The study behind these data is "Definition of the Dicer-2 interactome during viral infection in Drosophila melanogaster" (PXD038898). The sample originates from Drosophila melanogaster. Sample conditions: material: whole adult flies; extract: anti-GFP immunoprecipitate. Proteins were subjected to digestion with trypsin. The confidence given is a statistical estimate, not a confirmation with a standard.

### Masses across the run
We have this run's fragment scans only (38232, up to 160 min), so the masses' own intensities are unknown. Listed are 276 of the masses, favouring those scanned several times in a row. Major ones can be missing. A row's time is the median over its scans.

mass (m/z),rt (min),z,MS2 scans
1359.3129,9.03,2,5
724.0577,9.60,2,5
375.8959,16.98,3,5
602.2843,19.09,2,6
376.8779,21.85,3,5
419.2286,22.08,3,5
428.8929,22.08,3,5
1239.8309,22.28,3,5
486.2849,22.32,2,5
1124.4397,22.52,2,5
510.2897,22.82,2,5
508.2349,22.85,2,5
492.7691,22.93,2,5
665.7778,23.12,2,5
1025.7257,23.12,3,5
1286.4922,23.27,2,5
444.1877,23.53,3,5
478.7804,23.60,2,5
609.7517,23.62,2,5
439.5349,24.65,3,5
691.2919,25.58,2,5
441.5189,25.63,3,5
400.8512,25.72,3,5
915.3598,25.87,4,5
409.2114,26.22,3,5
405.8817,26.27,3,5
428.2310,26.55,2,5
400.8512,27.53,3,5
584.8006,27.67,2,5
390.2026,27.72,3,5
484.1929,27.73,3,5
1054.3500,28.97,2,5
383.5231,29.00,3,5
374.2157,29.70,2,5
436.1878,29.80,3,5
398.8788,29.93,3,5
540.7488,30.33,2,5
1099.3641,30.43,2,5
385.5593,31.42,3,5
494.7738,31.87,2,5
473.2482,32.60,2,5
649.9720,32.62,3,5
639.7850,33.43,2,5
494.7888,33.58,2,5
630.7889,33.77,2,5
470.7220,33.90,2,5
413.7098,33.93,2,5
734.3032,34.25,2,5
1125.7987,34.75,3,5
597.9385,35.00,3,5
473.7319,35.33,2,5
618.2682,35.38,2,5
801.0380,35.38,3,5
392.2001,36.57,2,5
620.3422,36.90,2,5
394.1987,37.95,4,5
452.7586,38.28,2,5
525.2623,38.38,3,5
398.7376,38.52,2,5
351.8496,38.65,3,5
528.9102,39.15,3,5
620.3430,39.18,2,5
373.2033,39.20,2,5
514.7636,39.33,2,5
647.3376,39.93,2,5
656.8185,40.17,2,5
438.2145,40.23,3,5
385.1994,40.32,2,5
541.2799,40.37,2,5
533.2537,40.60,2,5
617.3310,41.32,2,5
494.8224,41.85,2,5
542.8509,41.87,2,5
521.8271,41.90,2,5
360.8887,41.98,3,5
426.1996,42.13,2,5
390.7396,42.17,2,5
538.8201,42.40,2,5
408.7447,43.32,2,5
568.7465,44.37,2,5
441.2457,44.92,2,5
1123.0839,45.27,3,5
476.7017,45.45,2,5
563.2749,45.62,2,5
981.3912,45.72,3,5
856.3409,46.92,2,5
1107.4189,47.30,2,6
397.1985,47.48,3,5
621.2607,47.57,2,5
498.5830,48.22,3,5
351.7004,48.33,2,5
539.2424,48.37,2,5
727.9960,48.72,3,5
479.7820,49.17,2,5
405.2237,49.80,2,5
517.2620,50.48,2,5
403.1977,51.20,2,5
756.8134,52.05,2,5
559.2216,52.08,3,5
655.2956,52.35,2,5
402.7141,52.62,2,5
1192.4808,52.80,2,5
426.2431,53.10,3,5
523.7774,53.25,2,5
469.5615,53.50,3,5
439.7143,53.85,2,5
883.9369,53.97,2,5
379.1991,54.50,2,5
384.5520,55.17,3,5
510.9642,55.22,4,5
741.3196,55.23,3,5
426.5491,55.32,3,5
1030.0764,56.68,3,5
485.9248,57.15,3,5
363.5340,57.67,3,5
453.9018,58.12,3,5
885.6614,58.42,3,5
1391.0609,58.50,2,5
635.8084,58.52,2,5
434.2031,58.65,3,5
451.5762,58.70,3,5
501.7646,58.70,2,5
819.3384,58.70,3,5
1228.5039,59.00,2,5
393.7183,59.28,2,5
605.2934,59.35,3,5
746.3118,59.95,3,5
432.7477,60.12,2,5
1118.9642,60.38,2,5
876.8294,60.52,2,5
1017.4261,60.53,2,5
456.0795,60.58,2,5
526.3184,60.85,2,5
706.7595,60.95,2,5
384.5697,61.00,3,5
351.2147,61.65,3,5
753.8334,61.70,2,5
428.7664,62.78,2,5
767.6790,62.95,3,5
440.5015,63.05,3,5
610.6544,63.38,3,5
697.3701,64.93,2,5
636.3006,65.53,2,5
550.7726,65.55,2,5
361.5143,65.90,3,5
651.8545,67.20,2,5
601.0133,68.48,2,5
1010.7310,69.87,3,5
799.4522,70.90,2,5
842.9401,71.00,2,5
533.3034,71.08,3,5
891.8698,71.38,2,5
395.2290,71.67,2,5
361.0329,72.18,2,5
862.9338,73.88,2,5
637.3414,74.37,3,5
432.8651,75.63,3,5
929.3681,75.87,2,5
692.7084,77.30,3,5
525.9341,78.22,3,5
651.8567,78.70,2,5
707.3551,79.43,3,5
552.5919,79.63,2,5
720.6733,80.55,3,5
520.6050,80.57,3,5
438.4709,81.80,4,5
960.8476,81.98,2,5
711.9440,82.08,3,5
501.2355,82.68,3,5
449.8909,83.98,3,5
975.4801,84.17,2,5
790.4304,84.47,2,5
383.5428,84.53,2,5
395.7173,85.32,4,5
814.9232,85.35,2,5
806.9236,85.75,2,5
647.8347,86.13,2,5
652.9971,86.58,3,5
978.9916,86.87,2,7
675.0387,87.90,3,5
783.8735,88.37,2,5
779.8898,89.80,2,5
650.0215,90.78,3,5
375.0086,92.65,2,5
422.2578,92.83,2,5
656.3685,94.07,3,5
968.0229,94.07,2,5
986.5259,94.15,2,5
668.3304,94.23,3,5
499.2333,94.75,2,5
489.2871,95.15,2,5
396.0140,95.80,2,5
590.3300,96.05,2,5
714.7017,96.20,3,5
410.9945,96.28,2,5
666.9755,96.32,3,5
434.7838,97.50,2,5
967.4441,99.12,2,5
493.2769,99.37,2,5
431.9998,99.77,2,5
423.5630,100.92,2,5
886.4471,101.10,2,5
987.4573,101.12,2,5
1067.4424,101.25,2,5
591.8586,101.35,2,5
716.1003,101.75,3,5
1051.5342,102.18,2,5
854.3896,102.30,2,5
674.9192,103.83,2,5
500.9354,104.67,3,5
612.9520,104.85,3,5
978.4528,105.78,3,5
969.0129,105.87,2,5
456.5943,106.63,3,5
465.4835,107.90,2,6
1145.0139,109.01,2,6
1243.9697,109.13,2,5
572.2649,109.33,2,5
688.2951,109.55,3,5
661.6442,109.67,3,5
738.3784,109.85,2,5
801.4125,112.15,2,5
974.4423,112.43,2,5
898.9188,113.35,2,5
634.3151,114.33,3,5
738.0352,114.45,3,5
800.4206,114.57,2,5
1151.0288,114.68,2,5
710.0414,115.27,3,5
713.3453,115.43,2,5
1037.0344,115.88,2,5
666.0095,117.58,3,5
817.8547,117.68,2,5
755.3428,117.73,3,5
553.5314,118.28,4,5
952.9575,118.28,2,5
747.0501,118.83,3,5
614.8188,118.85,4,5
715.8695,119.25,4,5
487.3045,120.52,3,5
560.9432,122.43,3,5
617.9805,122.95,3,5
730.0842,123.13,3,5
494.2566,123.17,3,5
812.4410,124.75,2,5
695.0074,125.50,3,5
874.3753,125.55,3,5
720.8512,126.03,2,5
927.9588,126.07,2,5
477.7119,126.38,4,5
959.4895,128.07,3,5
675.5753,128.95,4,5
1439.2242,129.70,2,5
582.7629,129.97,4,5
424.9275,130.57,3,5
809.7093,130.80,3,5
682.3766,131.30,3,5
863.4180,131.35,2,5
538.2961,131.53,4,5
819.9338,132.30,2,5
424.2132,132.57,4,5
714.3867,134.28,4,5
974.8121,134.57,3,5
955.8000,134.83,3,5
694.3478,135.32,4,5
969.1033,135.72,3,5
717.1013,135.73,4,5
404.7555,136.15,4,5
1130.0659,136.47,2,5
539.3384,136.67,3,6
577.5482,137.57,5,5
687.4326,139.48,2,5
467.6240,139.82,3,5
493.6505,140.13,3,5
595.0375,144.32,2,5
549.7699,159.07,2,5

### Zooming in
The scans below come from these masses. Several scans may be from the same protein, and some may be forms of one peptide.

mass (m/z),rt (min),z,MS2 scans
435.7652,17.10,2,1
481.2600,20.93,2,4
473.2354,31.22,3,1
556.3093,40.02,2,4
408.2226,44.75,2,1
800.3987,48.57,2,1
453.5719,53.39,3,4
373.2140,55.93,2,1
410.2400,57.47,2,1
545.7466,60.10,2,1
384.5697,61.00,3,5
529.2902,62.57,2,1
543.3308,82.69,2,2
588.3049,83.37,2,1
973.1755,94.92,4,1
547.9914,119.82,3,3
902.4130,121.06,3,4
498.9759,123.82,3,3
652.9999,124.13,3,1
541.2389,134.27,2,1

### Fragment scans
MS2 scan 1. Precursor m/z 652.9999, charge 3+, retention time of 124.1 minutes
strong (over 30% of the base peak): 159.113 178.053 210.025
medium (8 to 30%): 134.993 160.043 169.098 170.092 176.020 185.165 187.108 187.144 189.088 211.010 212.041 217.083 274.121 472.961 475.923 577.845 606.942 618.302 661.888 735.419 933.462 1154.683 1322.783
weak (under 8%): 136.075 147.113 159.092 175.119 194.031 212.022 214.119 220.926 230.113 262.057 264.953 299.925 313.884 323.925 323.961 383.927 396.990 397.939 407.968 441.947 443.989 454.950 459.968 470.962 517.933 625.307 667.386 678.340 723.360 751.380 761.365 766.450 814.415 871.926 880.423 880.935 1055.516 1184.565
Ions assigned: 147.113 = y1 +K; 667.386 = y6; 766.450 = y7 +V; 1055.516 = y9 +C[Carbamidomethyl]E; 1184.565 = y10 +E; 751.380 = y13^2 +FGL; 185.165 = a2
Putative IDs:
1. LVQDFGLEC[Carbamidomethyl]EVAQHLAK (0.75)
From: Glycerol-3-phosphate dehydrogenase (Gpo1, Q7K569), if the peptide is right

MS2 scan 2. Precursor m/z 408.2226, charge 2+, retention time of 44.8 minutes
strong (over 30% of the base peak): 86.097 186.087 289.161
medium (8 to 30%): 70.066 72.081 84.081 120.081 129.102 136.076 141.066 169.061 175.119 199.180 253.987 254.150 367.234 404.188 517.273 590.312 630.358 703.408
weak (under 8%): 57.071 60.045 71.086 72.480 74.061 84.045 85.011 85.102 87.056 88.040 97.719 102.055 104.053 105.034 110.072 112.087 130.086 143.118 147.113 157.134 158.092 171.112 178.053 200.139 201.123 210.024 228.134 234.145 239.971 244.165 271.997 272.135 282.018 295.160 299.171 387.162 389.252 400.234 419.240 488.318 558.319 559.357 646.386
Ions assigned: 175.119 = y1 +R; 289.161 = y2 +N; 404.188 = y3 +D; 517.273 = y4 +L; 630.358 = y5 +L; 186.087 = b2 +AN; 299.171 = b3 +L; 272.135 = y2-NH3; 387.162 = y3-NH3; 169.061 = b2-NH3; 158.092 = a2; 200.139 = internal-NL-CO; 228.134 = internal-NL; 86.097 = imm L/I; 87.056 = imm N; 88.040 = imm D; 112.087 = imm R-NH3
Putative IDs:
1. ANLLDNR (0.99)
From: IP03637p (CG17761, Q4V485)

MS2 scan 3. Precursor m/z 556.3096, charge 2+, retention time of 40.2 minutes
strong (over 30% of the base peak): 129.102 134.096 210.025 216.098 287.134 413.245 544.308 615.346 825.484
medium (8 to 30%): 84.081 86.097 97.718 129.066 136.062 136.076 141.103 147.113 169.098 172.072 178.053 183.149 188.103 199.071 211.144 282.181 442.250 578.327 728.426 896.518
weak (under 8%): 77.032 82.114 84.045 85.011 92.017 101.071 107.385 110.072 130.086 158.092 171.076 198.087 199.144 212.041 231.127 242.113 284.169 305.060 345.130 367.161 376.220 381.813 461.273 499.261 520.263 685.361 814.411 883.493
Ions assigned: 147.113 = y1 +K; 376.220 = y4 +GAT; 544.308 = y6 +PA; 615.346 = y7 +A; 728.426 = y8 +L; 825.484 = y9 +P; 413.245 = y9^2; 896.518 = y10 +A; 216.098 = b2 +TN; 287.134 = b3 +A; 129.102 = y1-H2O; 130.086 = y1-NH3; 198.087 = b2-H2O; 199.071 = b2-NH3; 367.161 = b4-NH3; 188.103 = a2; 101.071 = internal-AG-CO; 129.066 = internal-AG; 141.103 = internal-AP-CO; 169.098 = internal-AP; 183.149 = internal-PL-CO; 211.144 = internal-PL; 282.181 = internal-APL; 84.081 = imm K-NH3; 86.097 = imm L/I
Putative IDs:
1. TNAPLAPAGATK (0.99)
From: Protein bangles and beads (bnb, P29746)

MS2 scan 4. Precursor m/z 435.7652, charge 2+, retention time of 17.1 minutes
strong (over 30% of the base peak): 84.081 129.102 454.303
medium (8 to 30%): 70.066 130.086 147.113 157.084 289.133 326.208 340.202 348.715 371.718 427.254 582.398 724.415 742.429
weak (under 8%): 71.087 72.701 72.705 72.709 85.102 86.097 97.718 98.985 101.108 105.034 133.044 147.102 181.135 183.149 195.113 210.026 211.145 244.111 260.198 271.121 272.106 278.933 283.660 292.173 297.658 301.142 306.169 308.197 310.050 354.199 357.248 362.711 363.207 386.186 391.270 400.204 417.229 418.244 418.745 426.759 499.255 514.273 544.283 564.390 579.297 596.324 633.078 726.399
Ions assigned: 147.113 = y1 +K; 260.198 = y2 +L; 357.248 = y3 +P; 454.303 = y4 +P; 582.398 = y5 +K; 742.429 = y6 +C[Carbamidomethyl]; 371.718 = y6^2; 289.133 = b2 +KC[Carbamidomethyl]; 417.229 = b3 +K; 306.169 = b5^2 +PP; 724.415 = b6 +L; 362.711 = b6^2; 129.102 = y1-H2O; 130.086 = y1-NH3; 363.207 = y6-NH3^2; 271.121 = b2-H2O; 272.106 = b2-NH3; 400.204 = b3-NH3; 297.658 = b5-NH3^2; 354.199 = b6-NH3^2; 101.108 = a1; 426.759 = precursor-H2O^2; 427.254 = precursor-NH3^2; 183.149 = internal-PL-CO; 195.113 = internal-PP; 211.145 = internal-PL; 308.197 = internal-PPL; 386.186 = internal-C[Carbamidomethyl]KP; 70.066 = imm P; 84.081 = imm K-NH3; 86.097 = imm L/I; 133.044 = imm C(cam)
Putative IDs:
1. KC[Carbamidomethyl]KPPLK (0.99)
From: Uncharacterized protein (Dmel\CG43392, M9NFN6)

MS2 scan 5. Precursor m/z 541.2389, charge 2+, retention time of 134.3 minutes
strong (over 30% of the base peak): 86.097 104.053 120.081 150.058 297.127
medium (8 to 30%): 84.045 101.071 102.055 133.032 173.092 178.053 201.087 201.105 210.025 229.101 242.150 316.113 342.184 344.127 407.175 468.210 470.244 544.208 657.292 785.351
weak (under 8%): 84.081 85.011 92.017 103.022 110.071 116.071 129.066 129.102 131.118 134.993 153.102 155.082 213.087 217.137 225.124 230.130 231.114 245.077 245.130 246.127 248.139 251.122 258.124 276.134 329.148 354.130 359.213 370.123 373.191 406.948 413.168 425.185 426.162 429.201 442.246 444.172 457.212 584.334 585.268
Ions assigned: 150.058 = y1 +M; 297.127 = y2 +F; 425.185 = y3 +Q; 201.087 = b2 +AE; 316.113 = b3 +D; 413.168 = b4 +P; 544.208 = b5 +M; 657.292 = b6 +L; 785.351 = b7 +Q; 407.175 = y3-H2O; 173.092 = a2; 201.105 = internal-PM-CO; 213.087 = internal-DP; 217.137 = internal-ML-CO; 229.101 = internal-PM; 242.150 = internal-LQ; 245.077 = internal-ED; 245.130 = internal-ML; 248.139 = internal-QF-CO; 276.134 = internal-QF; 342.184 = internal-PML; 344.127 = internal-DPM; 373.191 = internal-MLQ; 457.212 = internal-DPML; 470.244 = internal-PMLQ; 84.045 = imm E-H2O; 86.097 = imm L/I; 101.071 = imm Q; 102.055 = imm E; 104.053 = imm M; 120.081 = imm F
Putative IDs:
1. AEDPMLQFM (0.99)
From: Pre-mRNA-splicing factor Slu7 (Slu7, Q9VAQ7)

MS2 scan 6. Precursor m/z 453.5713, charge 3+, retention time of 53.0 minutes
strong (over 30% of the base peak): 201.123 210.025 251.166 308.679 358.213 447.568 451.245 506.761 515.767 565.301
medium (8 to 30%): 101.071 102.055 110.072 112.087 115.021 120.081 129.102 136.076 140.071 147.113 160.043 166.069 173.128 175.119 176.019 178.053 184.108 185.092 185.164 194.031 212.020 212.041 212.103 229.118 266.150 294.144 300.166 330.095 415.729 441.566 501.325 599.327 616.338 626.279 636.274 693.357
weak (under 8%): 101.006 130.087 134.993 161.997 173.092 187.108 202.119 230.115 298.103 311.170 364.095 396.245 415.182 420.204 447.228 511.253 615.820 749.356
Ions assigned: nothing assigned
Putative IDs: no peptide assigned

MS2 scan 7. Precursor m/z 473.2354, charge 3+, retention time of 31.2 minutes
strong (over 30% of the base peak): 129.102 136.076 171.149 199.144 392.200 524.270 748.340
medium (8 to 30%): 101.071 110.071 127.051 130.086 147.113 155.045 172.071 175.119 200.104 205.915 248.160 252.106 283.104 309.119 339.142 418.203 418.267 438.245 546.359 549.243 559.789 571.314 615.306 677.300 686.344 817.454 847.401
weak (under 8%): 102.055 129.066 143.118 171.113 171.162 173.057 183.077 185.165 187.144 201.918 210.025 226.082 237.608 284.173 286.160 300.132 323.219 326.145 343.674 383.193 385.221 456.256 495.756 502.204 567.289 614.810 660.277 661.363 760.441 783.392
Ions assigned: 147.113 = y1 +K; 248.160 = y2 +T; 418.267 = y4 +AV; 546.359 = y5 +K; 323.219 = y6^2 +V; 438.245 = y8^2 +DD; 495.756 = y9^2 +D; 524.270 = y10^2 +G; 559.789 = y11^2 +A; 172.071 = b2 +GN; 300.132 = b3 +Q; 129.102 = y1-H2O; 130.086 = y1-NH3; 614.810 = y12-H2O^2; 615.306 = y12-NH3^2; 155.045 = b2-NH3; 283.104 = b3-NH3; 101.071 = imm Q
Putative IDs:
1. GNQAGDDDVKAVTK (0.99)
From: Eukaryotic translation initiation factor 5B (eIF5B, Q9NJH7)

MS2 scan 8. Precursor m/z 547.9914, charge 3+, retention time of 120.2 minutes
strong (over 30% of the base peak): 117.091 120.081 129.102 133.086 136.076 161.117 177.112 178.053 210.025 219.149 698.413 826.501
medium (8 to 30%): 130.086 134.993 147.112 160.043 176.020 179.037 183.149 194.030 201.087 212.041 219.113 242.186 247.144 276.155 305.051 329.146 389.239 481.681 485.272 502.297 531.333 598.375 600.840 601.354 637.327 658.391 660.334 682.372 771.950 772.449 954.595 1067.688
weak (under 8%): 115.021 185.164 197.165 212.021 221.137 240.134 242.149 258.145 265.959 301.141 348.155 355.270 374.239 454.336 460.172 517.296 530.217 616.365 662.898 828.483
Ions assigned: 147.112 = y1 +K; 276.155 = y2 +E; 389.239 = y3 +L; 517.296 = y4 +Q; 616.365 = y5 +V; 826.501 = y7 +PL; 954.595 = y8 +K; 1067.688 = y9 +L; 598.375 = y10^2 +Q; 662.898 = y11^2 +E; 698.413 = y12^2 +A; 771.950 = y13^2 +F; 247.144 = b2 +VF; 129.102 = y1-H2O; 130.086 = y1-NH3; 258.145 = y2-H2O; 219.149 = a2; 329.146 = internal-AEQ; 348.155 = internal-FAE; 120.081 = imm F; 772.449 = y13^2 13C
Putative IDs:
1. VFAEQLKPLVQLEK (0.99)
From: Mediator of RNA polymerase II transcription subunit 18 (MED18, Q9XZT1)

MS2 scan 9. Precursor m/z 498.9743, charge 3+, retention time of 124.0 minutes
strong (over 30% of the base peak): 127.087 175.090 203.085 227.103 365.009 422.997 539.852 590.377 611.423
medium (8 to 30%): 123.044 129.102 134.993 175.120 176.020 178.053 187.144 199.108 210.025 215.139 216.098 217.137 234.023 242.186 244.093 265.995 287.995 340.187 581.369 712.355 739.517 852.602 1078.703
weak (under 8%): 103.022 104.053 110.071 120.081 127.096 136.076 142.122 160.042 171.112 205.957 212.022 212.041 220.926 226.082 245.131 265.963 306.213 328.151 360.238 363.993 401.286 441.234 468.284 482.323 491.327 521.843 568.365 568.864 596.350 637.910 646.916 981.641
Ions assigned: 175.120 = y1 +R; 401.286 = y3 +IL; 611.423 = y5 +PL; 306.213 = y5^2; 739.517 = y6 +K; 852.602 = y7 +L; 981.641 = y8 +E; 491.327 = y8^2; 1078.703 = y9 +P; 539.852 = y9^2; 590.377 = y10^2 +T; 646.916 = y11^2 +I; 203.085 = b2 +AM; 482.323 = y8-H2O^2; 581.369 = y10-H2O^2; 637.910 = y11-H2O^2; 175.090 = a2; 171.112 = internal-TP-CO; 187.144 = internal-IT-CO; 199.108 = internal-TP; 215.139 = internal-IT; 217.137 = internal-MI-CO; 227.103 = internal-PE; 242.186 = internal-LK; 245.131 = internal-MI; 328.151 = internal-TPE; 340.187 = internal-PEL; 441.234 = internal-ITPE; 468.284 = internal-PELK; 104.053 = imm M
Putative IDs:
1. AMITPELKPLILR (0.99)
From: IP21465p (CG34051-RA, B3DNJ3)

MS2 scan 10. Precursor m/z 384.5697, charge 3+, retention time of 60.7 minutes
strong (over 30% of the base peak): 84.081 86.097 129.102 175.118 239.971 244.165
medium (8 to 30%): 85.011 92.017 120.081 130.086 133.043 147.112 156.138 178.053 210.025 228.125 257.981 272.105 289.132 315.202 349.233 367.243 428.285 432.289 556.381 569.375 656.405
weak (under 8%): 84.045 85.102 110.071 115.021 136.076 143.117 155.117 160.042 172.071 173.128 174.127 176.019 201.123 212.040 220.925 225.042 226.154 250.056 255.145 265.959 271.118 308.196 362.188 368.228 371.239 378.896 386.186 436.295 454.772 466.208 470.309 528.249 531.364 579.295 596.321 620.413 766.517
Ions assigned: 147.112 = y1 +K; 244.165 = y2 +P; 315.202 = y3 +A; 428.285 = y4 +L; 556.381 = y5 +K; 766.517 = y7 +PL; 432.289 = y8^2 +P; 289.132 = b2 +C[Carbamidomethyl]K; 386.186 = b3 +P; 596.321 = b5 +PL; 454.772 = b8^2 +KLA; 129.102 = y1-H2O; 130.086 = y1-NH3; 226.154 = y2-H2O; 271.118 = b2-H2O; 272.105 = b2-NH3; 466.208 = b4-NH3; 579.295 = b5-NH3; 133.043 = a1; 378.896 = precursor-NH3^3; 308.196 = internal-PPL; 620.413 = internal-PPLKLA; 84.081 = imm K-NH3; 86.097 = imm L/I
Putative IDs:
1. C[Carbamidomethyl]KPPLKLAPK (0.99)
From: Uncharacterized protein (Dmel\CG43392, M9NFN6)

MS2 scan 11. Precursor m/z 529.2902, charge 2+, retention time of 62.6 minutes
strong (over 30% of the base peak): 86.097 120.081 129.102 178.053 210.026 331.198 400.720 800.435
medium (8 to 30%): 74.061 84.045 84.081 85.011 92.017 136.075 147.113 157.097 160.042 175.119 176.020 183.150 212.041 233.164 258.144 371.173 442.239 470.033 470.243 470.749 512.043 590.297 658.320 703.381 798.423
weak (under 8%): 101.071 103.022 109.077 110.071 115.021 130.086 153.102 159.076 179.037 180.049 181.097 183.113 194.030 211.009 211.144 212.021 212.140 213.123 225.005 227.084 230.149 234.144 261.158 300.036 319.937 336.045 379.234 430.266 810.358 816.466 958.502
Ions assigned: 147.113 = y1 +K; 234.144 = y2 +S; 331.198 = y3 +P; 430.266 = y4 +V; 590.297 = y5 +C[Carbamidomethyl]; 703.381 = y6 +I; 800.435 = y7 +P; 400.720 = y7^2; 958.502 = y9 +GT; 157.097 = b2 +VG; 258.144 = b3 +T; 130.086 = y1-NH3; 442.239 = y8-H2O^2; 470.749 = y9-H2O^2; 129.102 = a2; 230.149 = a3; 371.173 = internal-PIC[Carbamidomethyl]; 470.243 = internal-PIC[Carbamidomethyl]V; 74.061 = imm T; 84.081 = imm K-NH3; 86.097 = imm L/I
Putative IDs:
1. VGTPIC[Carbamidomethyl]VPSK (0.99)
From: Eukaryotic translation initiation factor 5B (eIF5B, Q9NJH7)

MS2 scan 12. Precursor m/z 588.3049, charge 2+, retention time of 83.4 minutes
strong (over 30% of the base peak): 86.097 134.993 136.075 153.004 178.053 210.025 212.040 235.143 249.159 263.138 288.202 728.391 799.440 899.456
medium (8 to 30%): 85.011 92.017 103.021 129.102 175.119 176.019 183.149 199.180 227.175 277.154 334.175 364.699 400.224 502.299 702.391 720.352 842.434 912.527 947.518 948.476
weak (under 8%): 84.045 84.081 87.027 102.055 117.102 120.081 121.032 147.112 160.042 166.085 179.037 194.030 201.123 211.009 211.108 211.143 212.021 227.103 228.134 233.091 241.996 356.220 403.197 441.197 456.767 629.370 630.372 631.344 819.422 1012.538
Ions assigned: 175.119 = y1 +R; 288.202 = y2 +L; 502.299 = y4 +VD; 631.344 = y5 +E; 728.391 = y6 +P; 364.699 = y6^2; 842.434 = y7 +N; 899.456 = y8 +G; 1012.538 = y9 +L; 277.154 = b2 +YL; 334.175 = b3 +G; 249.159 = a2; 441.197 = internal-PEVD; 84.045 = imm E-H2O; 86.097 = imm L/I; 102.055 = imm E; 136.075 = imm Y
Putative IDs:
1. YLGNPEVDLR (0.99)
From: Mediator of RNA polymerase II transcription subunit 18 (MED18, Q9XZT1)

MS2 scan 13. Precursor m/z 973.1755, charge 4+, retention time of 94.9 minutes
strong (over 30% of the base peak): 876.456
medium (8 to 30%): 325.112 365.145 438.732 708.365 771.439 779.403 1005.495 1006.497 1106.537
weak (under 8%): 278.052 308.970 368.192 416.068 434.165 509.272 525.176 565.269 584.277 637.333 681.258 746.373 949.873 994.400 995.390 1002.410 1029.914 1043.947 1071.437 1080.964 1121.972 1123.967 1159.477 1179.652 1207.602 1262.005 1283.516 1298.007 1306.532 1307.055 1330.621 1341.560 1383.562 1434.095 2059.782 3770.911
Ions assigned: 509.272 = y4; 637.333 = y5 +Q; 708.365 = y6 +A; 779.403 = y7 +A; 876.456 = y8 +P; 438.732 = y8^2; 1005.495 = y9 +E; 1106.537 = y10 +T; 1207.602 = y11 +T; 365.145 = b3 +NSY; 525.176 = b4 +C[Carbamidomethyl]; 681.258 = b6 +VG; 1341.560 = b25^2; 994.400 = b17-H2O^2; 1262.005 = b23-NH3^2; 1383.562 = b26-NH3^2; 1434.095 = b27-NH3^2; 368.192 = internal-PAAQ; 1006.497 = y9 13C
Putative IDs:
1. NSYC[Carbamidomethyl]VGMQEPEGYSEHHSTSSTAAATTEPAAQSQFK selected as M+1 (0.90)
From: Pre-mRNA-splicing factor Slu7 (Slu7, Q9VAQ7)

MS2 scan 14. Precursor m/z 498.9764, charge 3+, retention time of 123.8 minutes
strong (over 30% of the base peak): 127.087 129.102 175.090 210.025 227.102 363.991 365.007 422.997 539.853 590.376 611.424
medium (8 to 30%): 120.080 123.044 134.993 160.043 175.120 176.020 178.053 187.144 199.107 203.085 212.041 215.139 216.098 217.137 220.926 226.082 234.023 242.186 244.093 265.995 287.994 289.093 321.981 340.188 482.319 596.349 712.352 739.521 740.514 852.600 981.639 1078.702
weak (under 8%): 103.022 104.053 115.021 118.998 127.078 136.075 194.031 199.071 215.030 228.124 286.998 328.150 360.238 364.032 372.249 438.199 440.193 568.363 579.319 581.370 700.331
The same precursor as scan 9 and at about the same time. Shared peaks include that scan's y1, y5, y6, y7, y8, y9, y9^2 and y10^2.
Ions assigned: 175.120 = y1 +R; 611.424 = y5; 739.521 = y6 +K; 852.600 = y7 +L; 981.639 = y8 +E; 1078.702 = y9 +P; 539.853 = y9^2; 590.376 = y10^2 +T; 203.085 = b2 +AM; 482.319 = y8-H2O^2; 581.370 = y10-H2O^2; 175.090 = a2; 328.150 = internal-TPE; 340.188 = internal-PEL; 104.053 = imm M
Putative IDs:
1. AMITPELKPLILR (0.99)
From: IP21465p (CG34051-RA, B3DNJ3)

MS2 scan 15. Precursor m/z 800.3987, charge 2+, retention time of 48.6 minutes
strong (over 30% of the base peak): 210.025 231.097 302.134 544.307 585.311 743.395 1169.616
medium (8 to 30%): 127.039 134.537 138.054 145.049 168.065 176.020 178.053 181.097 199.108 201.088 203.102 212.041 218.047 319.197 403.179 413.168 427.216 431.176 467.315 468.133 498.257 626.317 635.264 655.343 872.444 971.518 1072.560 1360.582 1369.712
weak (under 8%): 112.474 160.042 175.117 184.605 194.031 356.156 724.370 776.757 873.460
Ions assigned: 319.197 = y3 +ATK; 544.307 = y5 +PQ; 743.395 = y7 +AQ; 872.444 = y8 +E; 971.518 = y9 +V; 1072.560 = y10 +T; 1169.616 = y11 +P; 585.311 = y11^2; 231.097 = b2 +TE; 302.134 = b3 +A; 431.176 = b4 +E; 655.343 = y6-NH3; 413.168 = b4-H2O; 203.102 = a2; 403.179 = a4; 181.097 = internal-PT-H2O; 199.108 = internal-PT; 201.088 = internal-EA; 427.216 = internal-EPTV; 498.257 = internal-PTVEA; 626.317 = internal-PTVEAQ
Putative IDs:
1. TEAEPTVEAQPQATK (0.99)
From: Protein bangles and beads (bnb, P29746)

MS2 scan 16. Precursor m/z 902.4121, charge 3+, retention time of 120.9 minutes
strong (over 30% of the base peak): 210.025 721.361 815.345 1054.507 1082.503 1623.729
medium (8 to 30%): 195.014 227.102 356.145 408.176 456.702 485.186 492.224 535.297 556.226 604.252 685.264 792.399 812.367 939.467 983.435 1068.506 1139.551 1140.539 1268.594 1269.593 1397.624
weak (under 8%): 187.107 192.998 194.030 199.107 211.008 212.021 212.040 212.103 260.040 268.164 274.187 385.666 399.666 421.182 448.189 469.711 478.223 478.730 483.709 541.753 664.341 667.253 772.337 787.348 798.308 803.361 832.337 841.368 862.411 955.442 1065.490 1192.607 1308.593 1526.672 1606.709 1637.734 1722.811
Ions assigned: 274.187 = y2 +VR; 535.297 = y4 +NF; 664.341 = y5 +E; 721.361 = y6 +G; 792.399 = y7 +A; 939.467 = y8 +F; 1068.506 = y9 +E; 1139.551 = y10 +A; 1268.594 = y11 +E; 1397.624 = y12 +E; 1526.672 = y13 +E; 1623.729 = y14 +P; 812.367 = y14^2; 1722.811 = y15 +V; 604.252 = b5; 815.345 = b7 +PN; 408.176 = b7^2; 456.702 = b8^2 +P; 983.435 = b9 +A; 492.224 = b9^2; 1082.503 = b10 +V; 541.753 = b10^2; 1308.593 = b12 +PE; 1637.734 = b15 +EEA; 1606.709 = y14-NH3; 803.361 = y14-H2O^2; 399.666 = b7-NH3^2; 448.189 = b8-NH3^2; 483.709 = b9-NH3^2; 787.348 = a7; 955.442 = a9; 1054.507 = a10; 199.107 = internal-PE-CO; 212.103 = internal-NP; 227.102 = internal-PE; 268.164 = internal-PAV; 356.145 = internal-PEE; 485.186 = internal-PEEE; 556.226 = internal-PEEEA; 685.264 = internal-PEEEAE; 1269.593 = y11 13C
Putative IDs:
1. SMRDNPNPAVPEEEAEFAGENFVR (0.99)
From: Pre-mRNA-splicing factor Slu7 (Slu7, Q9VAQ7)

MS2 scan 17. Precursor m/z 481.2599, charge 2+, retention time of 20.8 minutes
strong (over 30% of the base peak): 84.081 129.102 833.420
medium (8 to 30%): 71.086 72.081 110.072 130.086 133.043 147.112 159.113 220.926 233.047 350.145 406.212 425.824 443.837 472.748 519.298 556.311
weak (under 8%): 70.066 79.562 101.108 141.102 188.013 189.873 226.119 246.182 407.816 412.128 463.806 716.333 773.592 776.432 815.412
Ions assigned: 147.112 = y1 +K; 246.182 = y2 +V; 406.212 = y3 +C[Carbamidomethyl]; 519.298 = y4 +I; 833.420 = y7 +GQE; 556.311 = b5; 716.333 = b6 +C[Carbamidomethyl]; 815.412 = b7 +V; 129.102 = y1-H2O; 130.086 = y1-NH3; 101.108 = a1; 472.748 = precursor-NH3^2; 72.081 = imm V; 84.081 = imm K-NH3; 133.043 = imm C(cam)
Putative IDs:
1. KGQEIC[Carbamidomethyl]VK (0.99)
From: Eukaryotic translation initiation factor 5B (eIF5B, Q9NJH7)

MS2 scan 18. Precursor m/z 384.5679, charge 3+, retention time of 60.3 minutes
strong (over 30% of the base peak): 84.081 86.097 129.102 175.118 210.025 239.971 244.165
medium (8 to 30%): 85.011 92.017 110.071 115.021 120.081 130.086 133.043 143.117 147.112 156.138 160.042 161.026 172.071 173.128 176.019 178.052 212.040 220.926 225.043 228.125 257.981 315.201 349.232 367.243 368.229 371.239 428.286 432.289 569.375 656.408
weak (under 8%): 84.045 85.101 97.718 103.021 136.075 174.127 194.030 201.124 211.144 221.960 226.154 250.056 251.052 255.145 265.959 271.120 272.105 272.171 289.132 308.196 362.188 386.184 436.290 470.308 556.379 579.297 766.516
Same precursor as scan 10 and at about the same time. The peaks in common include scan 10's b3, y1, y2, y3, y4, y5, y7 and y8^2.
Ions assigned: 147.112 = y1 +K; 244.165 = y2 +P; 315.201 = y3 +A; 428.286 = y4 +L; 556.379 = y5 +K; 766.516 = y7 +PL; 432.289 = y8^2 +P; 289.132 = b2 +C[Carbamidomethyl]K; 386.184 = b3 +P; 129.102 = y1-H2O; 130.086 = y1-NH3; 226.154 = y2-H2O; 271.120 = b2-H2O; 272.105 = b2-NH3; 579.297 = b5-NH3; 133.043 = a1; 308.196 = internal-PPL; 436.290 = internal-KPPL; 84.081 = imm K-NH3; 86.097 = imm L/I
Putative IDs:
1. C[Carbamidomethyl]KPPLKLAPK (0.90)
From: Uncharacterized protein (Dmel\CG43392, M9NFN6)

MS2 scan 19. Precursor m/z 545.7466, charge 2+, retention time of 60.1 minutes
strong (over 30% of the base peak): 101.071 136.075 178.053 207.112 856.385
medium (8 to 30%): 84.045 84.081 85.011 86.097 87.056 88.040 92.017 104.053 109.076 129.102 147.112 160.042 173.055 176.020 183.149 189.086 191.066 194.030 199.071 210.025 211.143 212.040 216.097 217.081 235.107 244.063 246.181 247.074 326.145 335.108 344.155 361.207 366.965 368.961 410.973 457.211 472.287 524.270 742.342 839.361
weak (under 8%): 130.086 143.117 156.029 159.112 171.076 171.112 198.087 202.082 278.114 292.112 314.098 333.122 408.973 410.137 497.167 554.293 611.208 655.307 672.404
Ions assigned: 147.112 = y1 +K; 246.181 = y2 +V; 361.207 = y3 +D; 524.270 = y4 +Y; 655.307 = y5 +M; 742.342 = y6 +S; 856.385 = y7 +N; 235.107 = b2 +AY; 129.102 = y1-H2O; 130.086 = y1-NH3; 839.361 = y7-NH3; 207.112 = a2; 333.122 = internal-NSM; 410.137 = internal-MYD; 497.167 = internal-SMYD; 84.081 = imm K-NH3; 87.056 = imm N; 88.040 = imm D; 104.053 = imm M; 136.075 = imm Y
Putative IDs:
1. AYNSMYDVK (0.99)
From: Pre-mRNA-splicing factor Slu7 (Slu7, Q9VAQ7)

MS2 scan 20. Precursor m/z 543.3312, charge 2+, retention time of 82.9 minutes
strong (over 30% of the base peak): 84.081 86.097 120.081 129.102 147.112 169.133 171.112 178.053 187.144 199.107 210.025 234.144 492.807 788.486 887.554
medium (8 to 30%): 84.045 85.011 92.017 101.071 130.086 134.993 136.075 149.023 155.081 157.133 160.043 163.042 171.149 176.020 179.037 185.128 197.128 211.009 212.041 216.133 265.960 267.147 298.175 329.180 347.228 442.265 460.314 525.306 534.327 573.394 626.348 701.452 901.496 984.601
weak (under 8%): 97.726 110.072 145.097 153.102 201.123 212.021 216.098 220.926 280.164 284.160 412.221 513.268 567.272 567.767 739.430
Ions assigned: 147.112 = y1 +K; 234.144 = y2 +S; 347.228 = y3 +L; 460.314 = y4 +I; 573.394 = y5 +I; 701.452 = y6 +Q; 788.486 = y7 +S; 887.554 = y8 +V; 984.601 = y9 +P; 492.807 = y9^2; 199.107 = b2 +TP; 298.175 = b3 +V; 513.268 = b5 +SQ; 626.348 = b6 +I; 739.430 = b7 +I; 129.102 = y1-H2O; 130.086 = y1-NH3; 216.133 = y2-H2O; 280.164 = b3-H2O; 171.112 = a2; 534.327 = precursor-H2O^2; 169.133 = internal-PV-CO; 197.128 = internal-PV; 201.123 = internal-LS; 216.098 = internal-SQ; 284.160 = internal-PVS; 329.180 = internal-SQI; 412.221 = internal-PVSQ; 442.265 = internal-SQII; 84.045 = imm Q-NH3; 84.081 = imm K-NH3; 86.097 = imm L/I; 101.071 = imm Q
Putative IDs:
1. TPVSQIILSK (0.99)
From: Pre-mRNA-splicing factor Slu7 (Slu7, Q9VAQ7)

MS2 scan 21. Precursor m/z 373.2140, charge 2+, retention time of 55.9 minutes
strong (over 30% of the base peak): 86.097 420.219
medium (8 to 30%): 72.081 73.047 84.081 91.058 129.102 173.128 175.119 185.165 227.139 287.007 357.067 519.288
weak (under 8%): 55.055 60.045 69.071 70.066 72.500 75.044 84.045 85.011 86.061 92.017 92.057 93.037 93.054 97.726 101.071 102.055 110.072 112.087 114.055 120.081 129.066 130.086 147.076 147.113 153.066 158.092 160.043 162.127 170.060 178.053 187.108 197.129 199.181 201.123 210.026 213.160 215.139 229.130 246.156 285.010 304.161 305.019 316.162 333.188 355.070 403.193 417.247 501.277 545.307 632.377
Ions assigned: 175.119 = y1 +R; 246.156 = y2 +A; 333.188 = y3 +S; 420.219 = y4 +S; 519.288 = y5 +V; 632.377 = y6 +I; 114.055 = b1 +[Acetyl]-A; 227.139 = b2 +I; 158.092 = y1-NH3; 229.130 = y2-NH3; 316.162 = y3-NH3; 403.193 = y4-NH3; 501.277 = y5-H2O; 86.061 = a1; 185.165 = internal-IV-CO; 187.108 = internal-VS; 213.160 = internal-IV; 60.045 = imm S; 72.081 = imm V; 86.097 = imm L/I; 112.087 = imm R-NH3
Putative IDs:
1. [Acetyl]-AIVSSAR (0.99)
From: Mediator of RNA polymerase II transcription subunit 18 (MED18, Q9XZT1)

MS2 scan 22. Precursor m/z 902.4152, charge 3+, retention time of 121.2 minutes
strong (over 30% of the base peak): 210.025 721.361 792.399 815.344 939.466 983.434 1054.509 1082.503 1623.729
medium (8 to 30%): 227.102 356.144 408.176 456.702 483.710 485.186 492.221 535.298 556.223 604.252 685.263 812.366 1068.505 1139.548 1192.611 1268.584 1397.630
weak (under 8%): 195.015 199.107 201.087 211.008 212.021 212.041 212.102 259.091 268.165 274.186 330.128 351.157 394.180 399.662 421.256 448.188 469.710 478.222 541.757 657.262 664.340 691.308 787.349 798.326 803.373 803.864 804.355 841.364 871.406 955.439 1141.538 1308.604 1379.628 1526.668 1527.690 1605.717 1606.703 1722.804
Same precursor as scan 16 and at about the same time. The peaks in common include scan 16's y9, y10, y11, y12, y13, y14, y14^2 and y15.
Ions assigned: 274.186 = y2 +VR; 421.256 = y3 +F; 535.298 = y4 +N; 664.340 = y5 +E; 721.361 = y6 +G; 792.399 = y7 +A; 939.466 = y8 +F; 1068.505 = y9 +E; 1139.548 = y10 +A; 1268.584 = y11 +E; 1397.630 = y12 +E; 1526.668 = y13 +E; 1623.729 = y14 +P; 812.366 = y14^2; 1722.804 = y15 +V; 604.252 = b5; 351.157 = b6^2 +P; 815.344 = b7 +N; 408.176 = b7^2; 456.702 = b8^2 +P; 983.434 = b9 +A; 492.221 = b9^2; 1082.503 = b10 +V; 541.757 = b10^2; 1308.604 = b12 +PE; 1379.628 = y12-H2O; 1605.717 = y14-H2O; 1606.703 = y14-NH3; 798.326 = b7-NH3; 399.662 = b7-NH3^2; 448.188 = b8-NH3^2; 483.710 = b9-NH3^2; 787.349 = a7; 955.439 = a9; 1054.509 = a10; 199.107 = internal-PE-CO; 201.087 = internal-EA; 212.102 = internal-NP; 227.102 = internal-PE; 259.091 = internal-EE; 268.165 = internal-PAV; 330.128 = internal-EEA; 356.144 = internal-PEE; 485.186 = internal-PEEE; 556.223 = internal-PEEEA; 685.263 = internal-PEEEAE
Putative IDs:
1. SMRDNPNPAVPEEEAEFAGENFVR (0.99)
From: Pre-mRNA-splicing factor Slu7 (Slu7, Q9VAQ7)

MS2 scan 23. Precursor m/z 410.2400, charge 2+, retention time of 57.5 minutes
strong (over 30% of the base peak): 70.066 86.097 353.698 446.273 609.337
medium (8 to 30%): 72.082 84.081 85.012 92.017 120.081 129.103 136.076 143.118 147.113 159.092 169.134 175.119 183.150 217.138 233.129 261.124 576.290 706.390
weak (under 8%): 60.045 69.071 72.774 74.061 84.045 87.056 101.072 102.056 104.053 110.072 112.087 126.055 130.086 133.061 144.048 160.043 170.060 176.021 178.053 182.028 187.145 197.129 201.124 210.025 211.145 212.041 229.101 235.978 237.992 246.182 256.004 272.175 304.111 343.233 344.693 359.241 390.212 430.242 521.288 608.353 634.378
Ions assigned: 175.119 = y1 +R; 359.241 = y3 +AI; 446.273 = y4 +S; 609.337 = y5 +Y; 706.390 = y6 +P; 353.698 = y6^2; 211.145 = b2 +IP; 344.693 = y6-H2O^2; 183.150 = a2; 233.129 = internal-PY-CO; 261.124 = internal-PY; 60.045 = imm S; 70.066 = imm P; 86.097 = imm L/I; 112.087 = imm R-NH3; 136.076 = imm Y
Putative IDs:
1. IPYSAIR (0.98)
From: Eukaryotic translation initiation factor 5B (eIF5B, Q9NJH7)

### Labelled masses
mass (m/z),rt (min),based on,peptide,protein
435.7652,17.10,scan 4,KC[Carbamidomethyl]KPPLK,Uncharacterized protein (M9NFN6)
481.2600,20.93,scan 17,KGQEIC[Carbamidomethyl]VK,eIF5B
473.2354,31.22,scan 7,GNQAGDDDVKAVTK,eIF5B
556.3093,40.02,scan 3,TNAPLAPAGATK,bnb
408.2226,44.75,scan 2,ANLLDNR,IP03637p (Q4V485)
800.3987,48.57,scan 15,TEAEPTVEAQPQATK,bnb
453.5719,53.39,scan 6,no label,-
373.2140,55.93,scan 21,[Acetyl]-AIVSSAR,MED18
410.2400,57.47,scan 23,IPYSAIR,eIF5B
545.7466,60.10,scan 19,AYNSMYDVK,Slu7
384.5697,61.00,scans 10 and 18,C[Carbamidomethyl]KPPLKLAPK,Uncharacterized protein (M9NFN6)
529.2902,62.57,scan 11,VGTPIC[Carbamidomethyl]VPSK,eIF5B
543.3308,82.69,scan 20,TPVSQIILSK,Slu7
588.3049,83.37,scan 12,YLGNPEVDLR,MED18
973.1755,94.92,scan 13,NSYC[Carbamidomethyl]VGMQEPEGYSEHHSTSSTAAATTEPAAQSQFK selected as M+1,Slu7
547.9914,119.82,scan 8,VFAEQLKPLVQLEK,MED18
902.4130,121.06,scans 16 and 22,SMRDNPNPAVPEEEAEFAGENFVR,Slu7
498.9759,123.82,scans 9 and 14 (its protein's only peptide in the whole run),AMITPELKPLILR,IP21465p (B3DNJ3) (rests on one peptide)
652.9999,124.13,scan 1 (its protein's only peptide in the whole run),LVQDFGLEC[Carbamidomethyl]EVAQHLAK (uncertain),"Gpo1, if the peptide is right (rests on one peptide)"
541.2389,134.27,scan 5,AEDPMLQFM,Slu7

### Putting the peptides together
- Scans 3 and 15: 2 peptides of Protein bangles and beads (bnb, P29746). These scans cover residues 144-158 and 315-326 of its 442 residues.
- Scans 4, 10 and 18: 2 peptides of Uncharacterized protein (Dmel\CG43392, M9NFN6). These scans cover residues 31-41 of its 74 residues.
- Scans 5, 13, 16, 19, 20 and 22: 5 peptides of Pre-mRNA-splicing factor Slu7 (Slu7, Q9VAQ7). These scans cover residues 8-17, 264-287, 423-458, 541-549 and 566-574 of its 574 residues.
- Scans 7, 11, 17 and 23: 4 peptides of Eukaryotic translation initiation factor 5B (eIF5B, Q9NJH7). These scans cover residues 44-57, 927-933, 1045-1054 and 1077-1084 of its 1144 residues.
- Scans 8, 12 and 21: 3 peptides of Mediator of RNA polymerase II transcription subunit 18 (MED18, Q9XZT1). These scans cover residues 2-8, 93-102 and 194-207 of its 217 residues.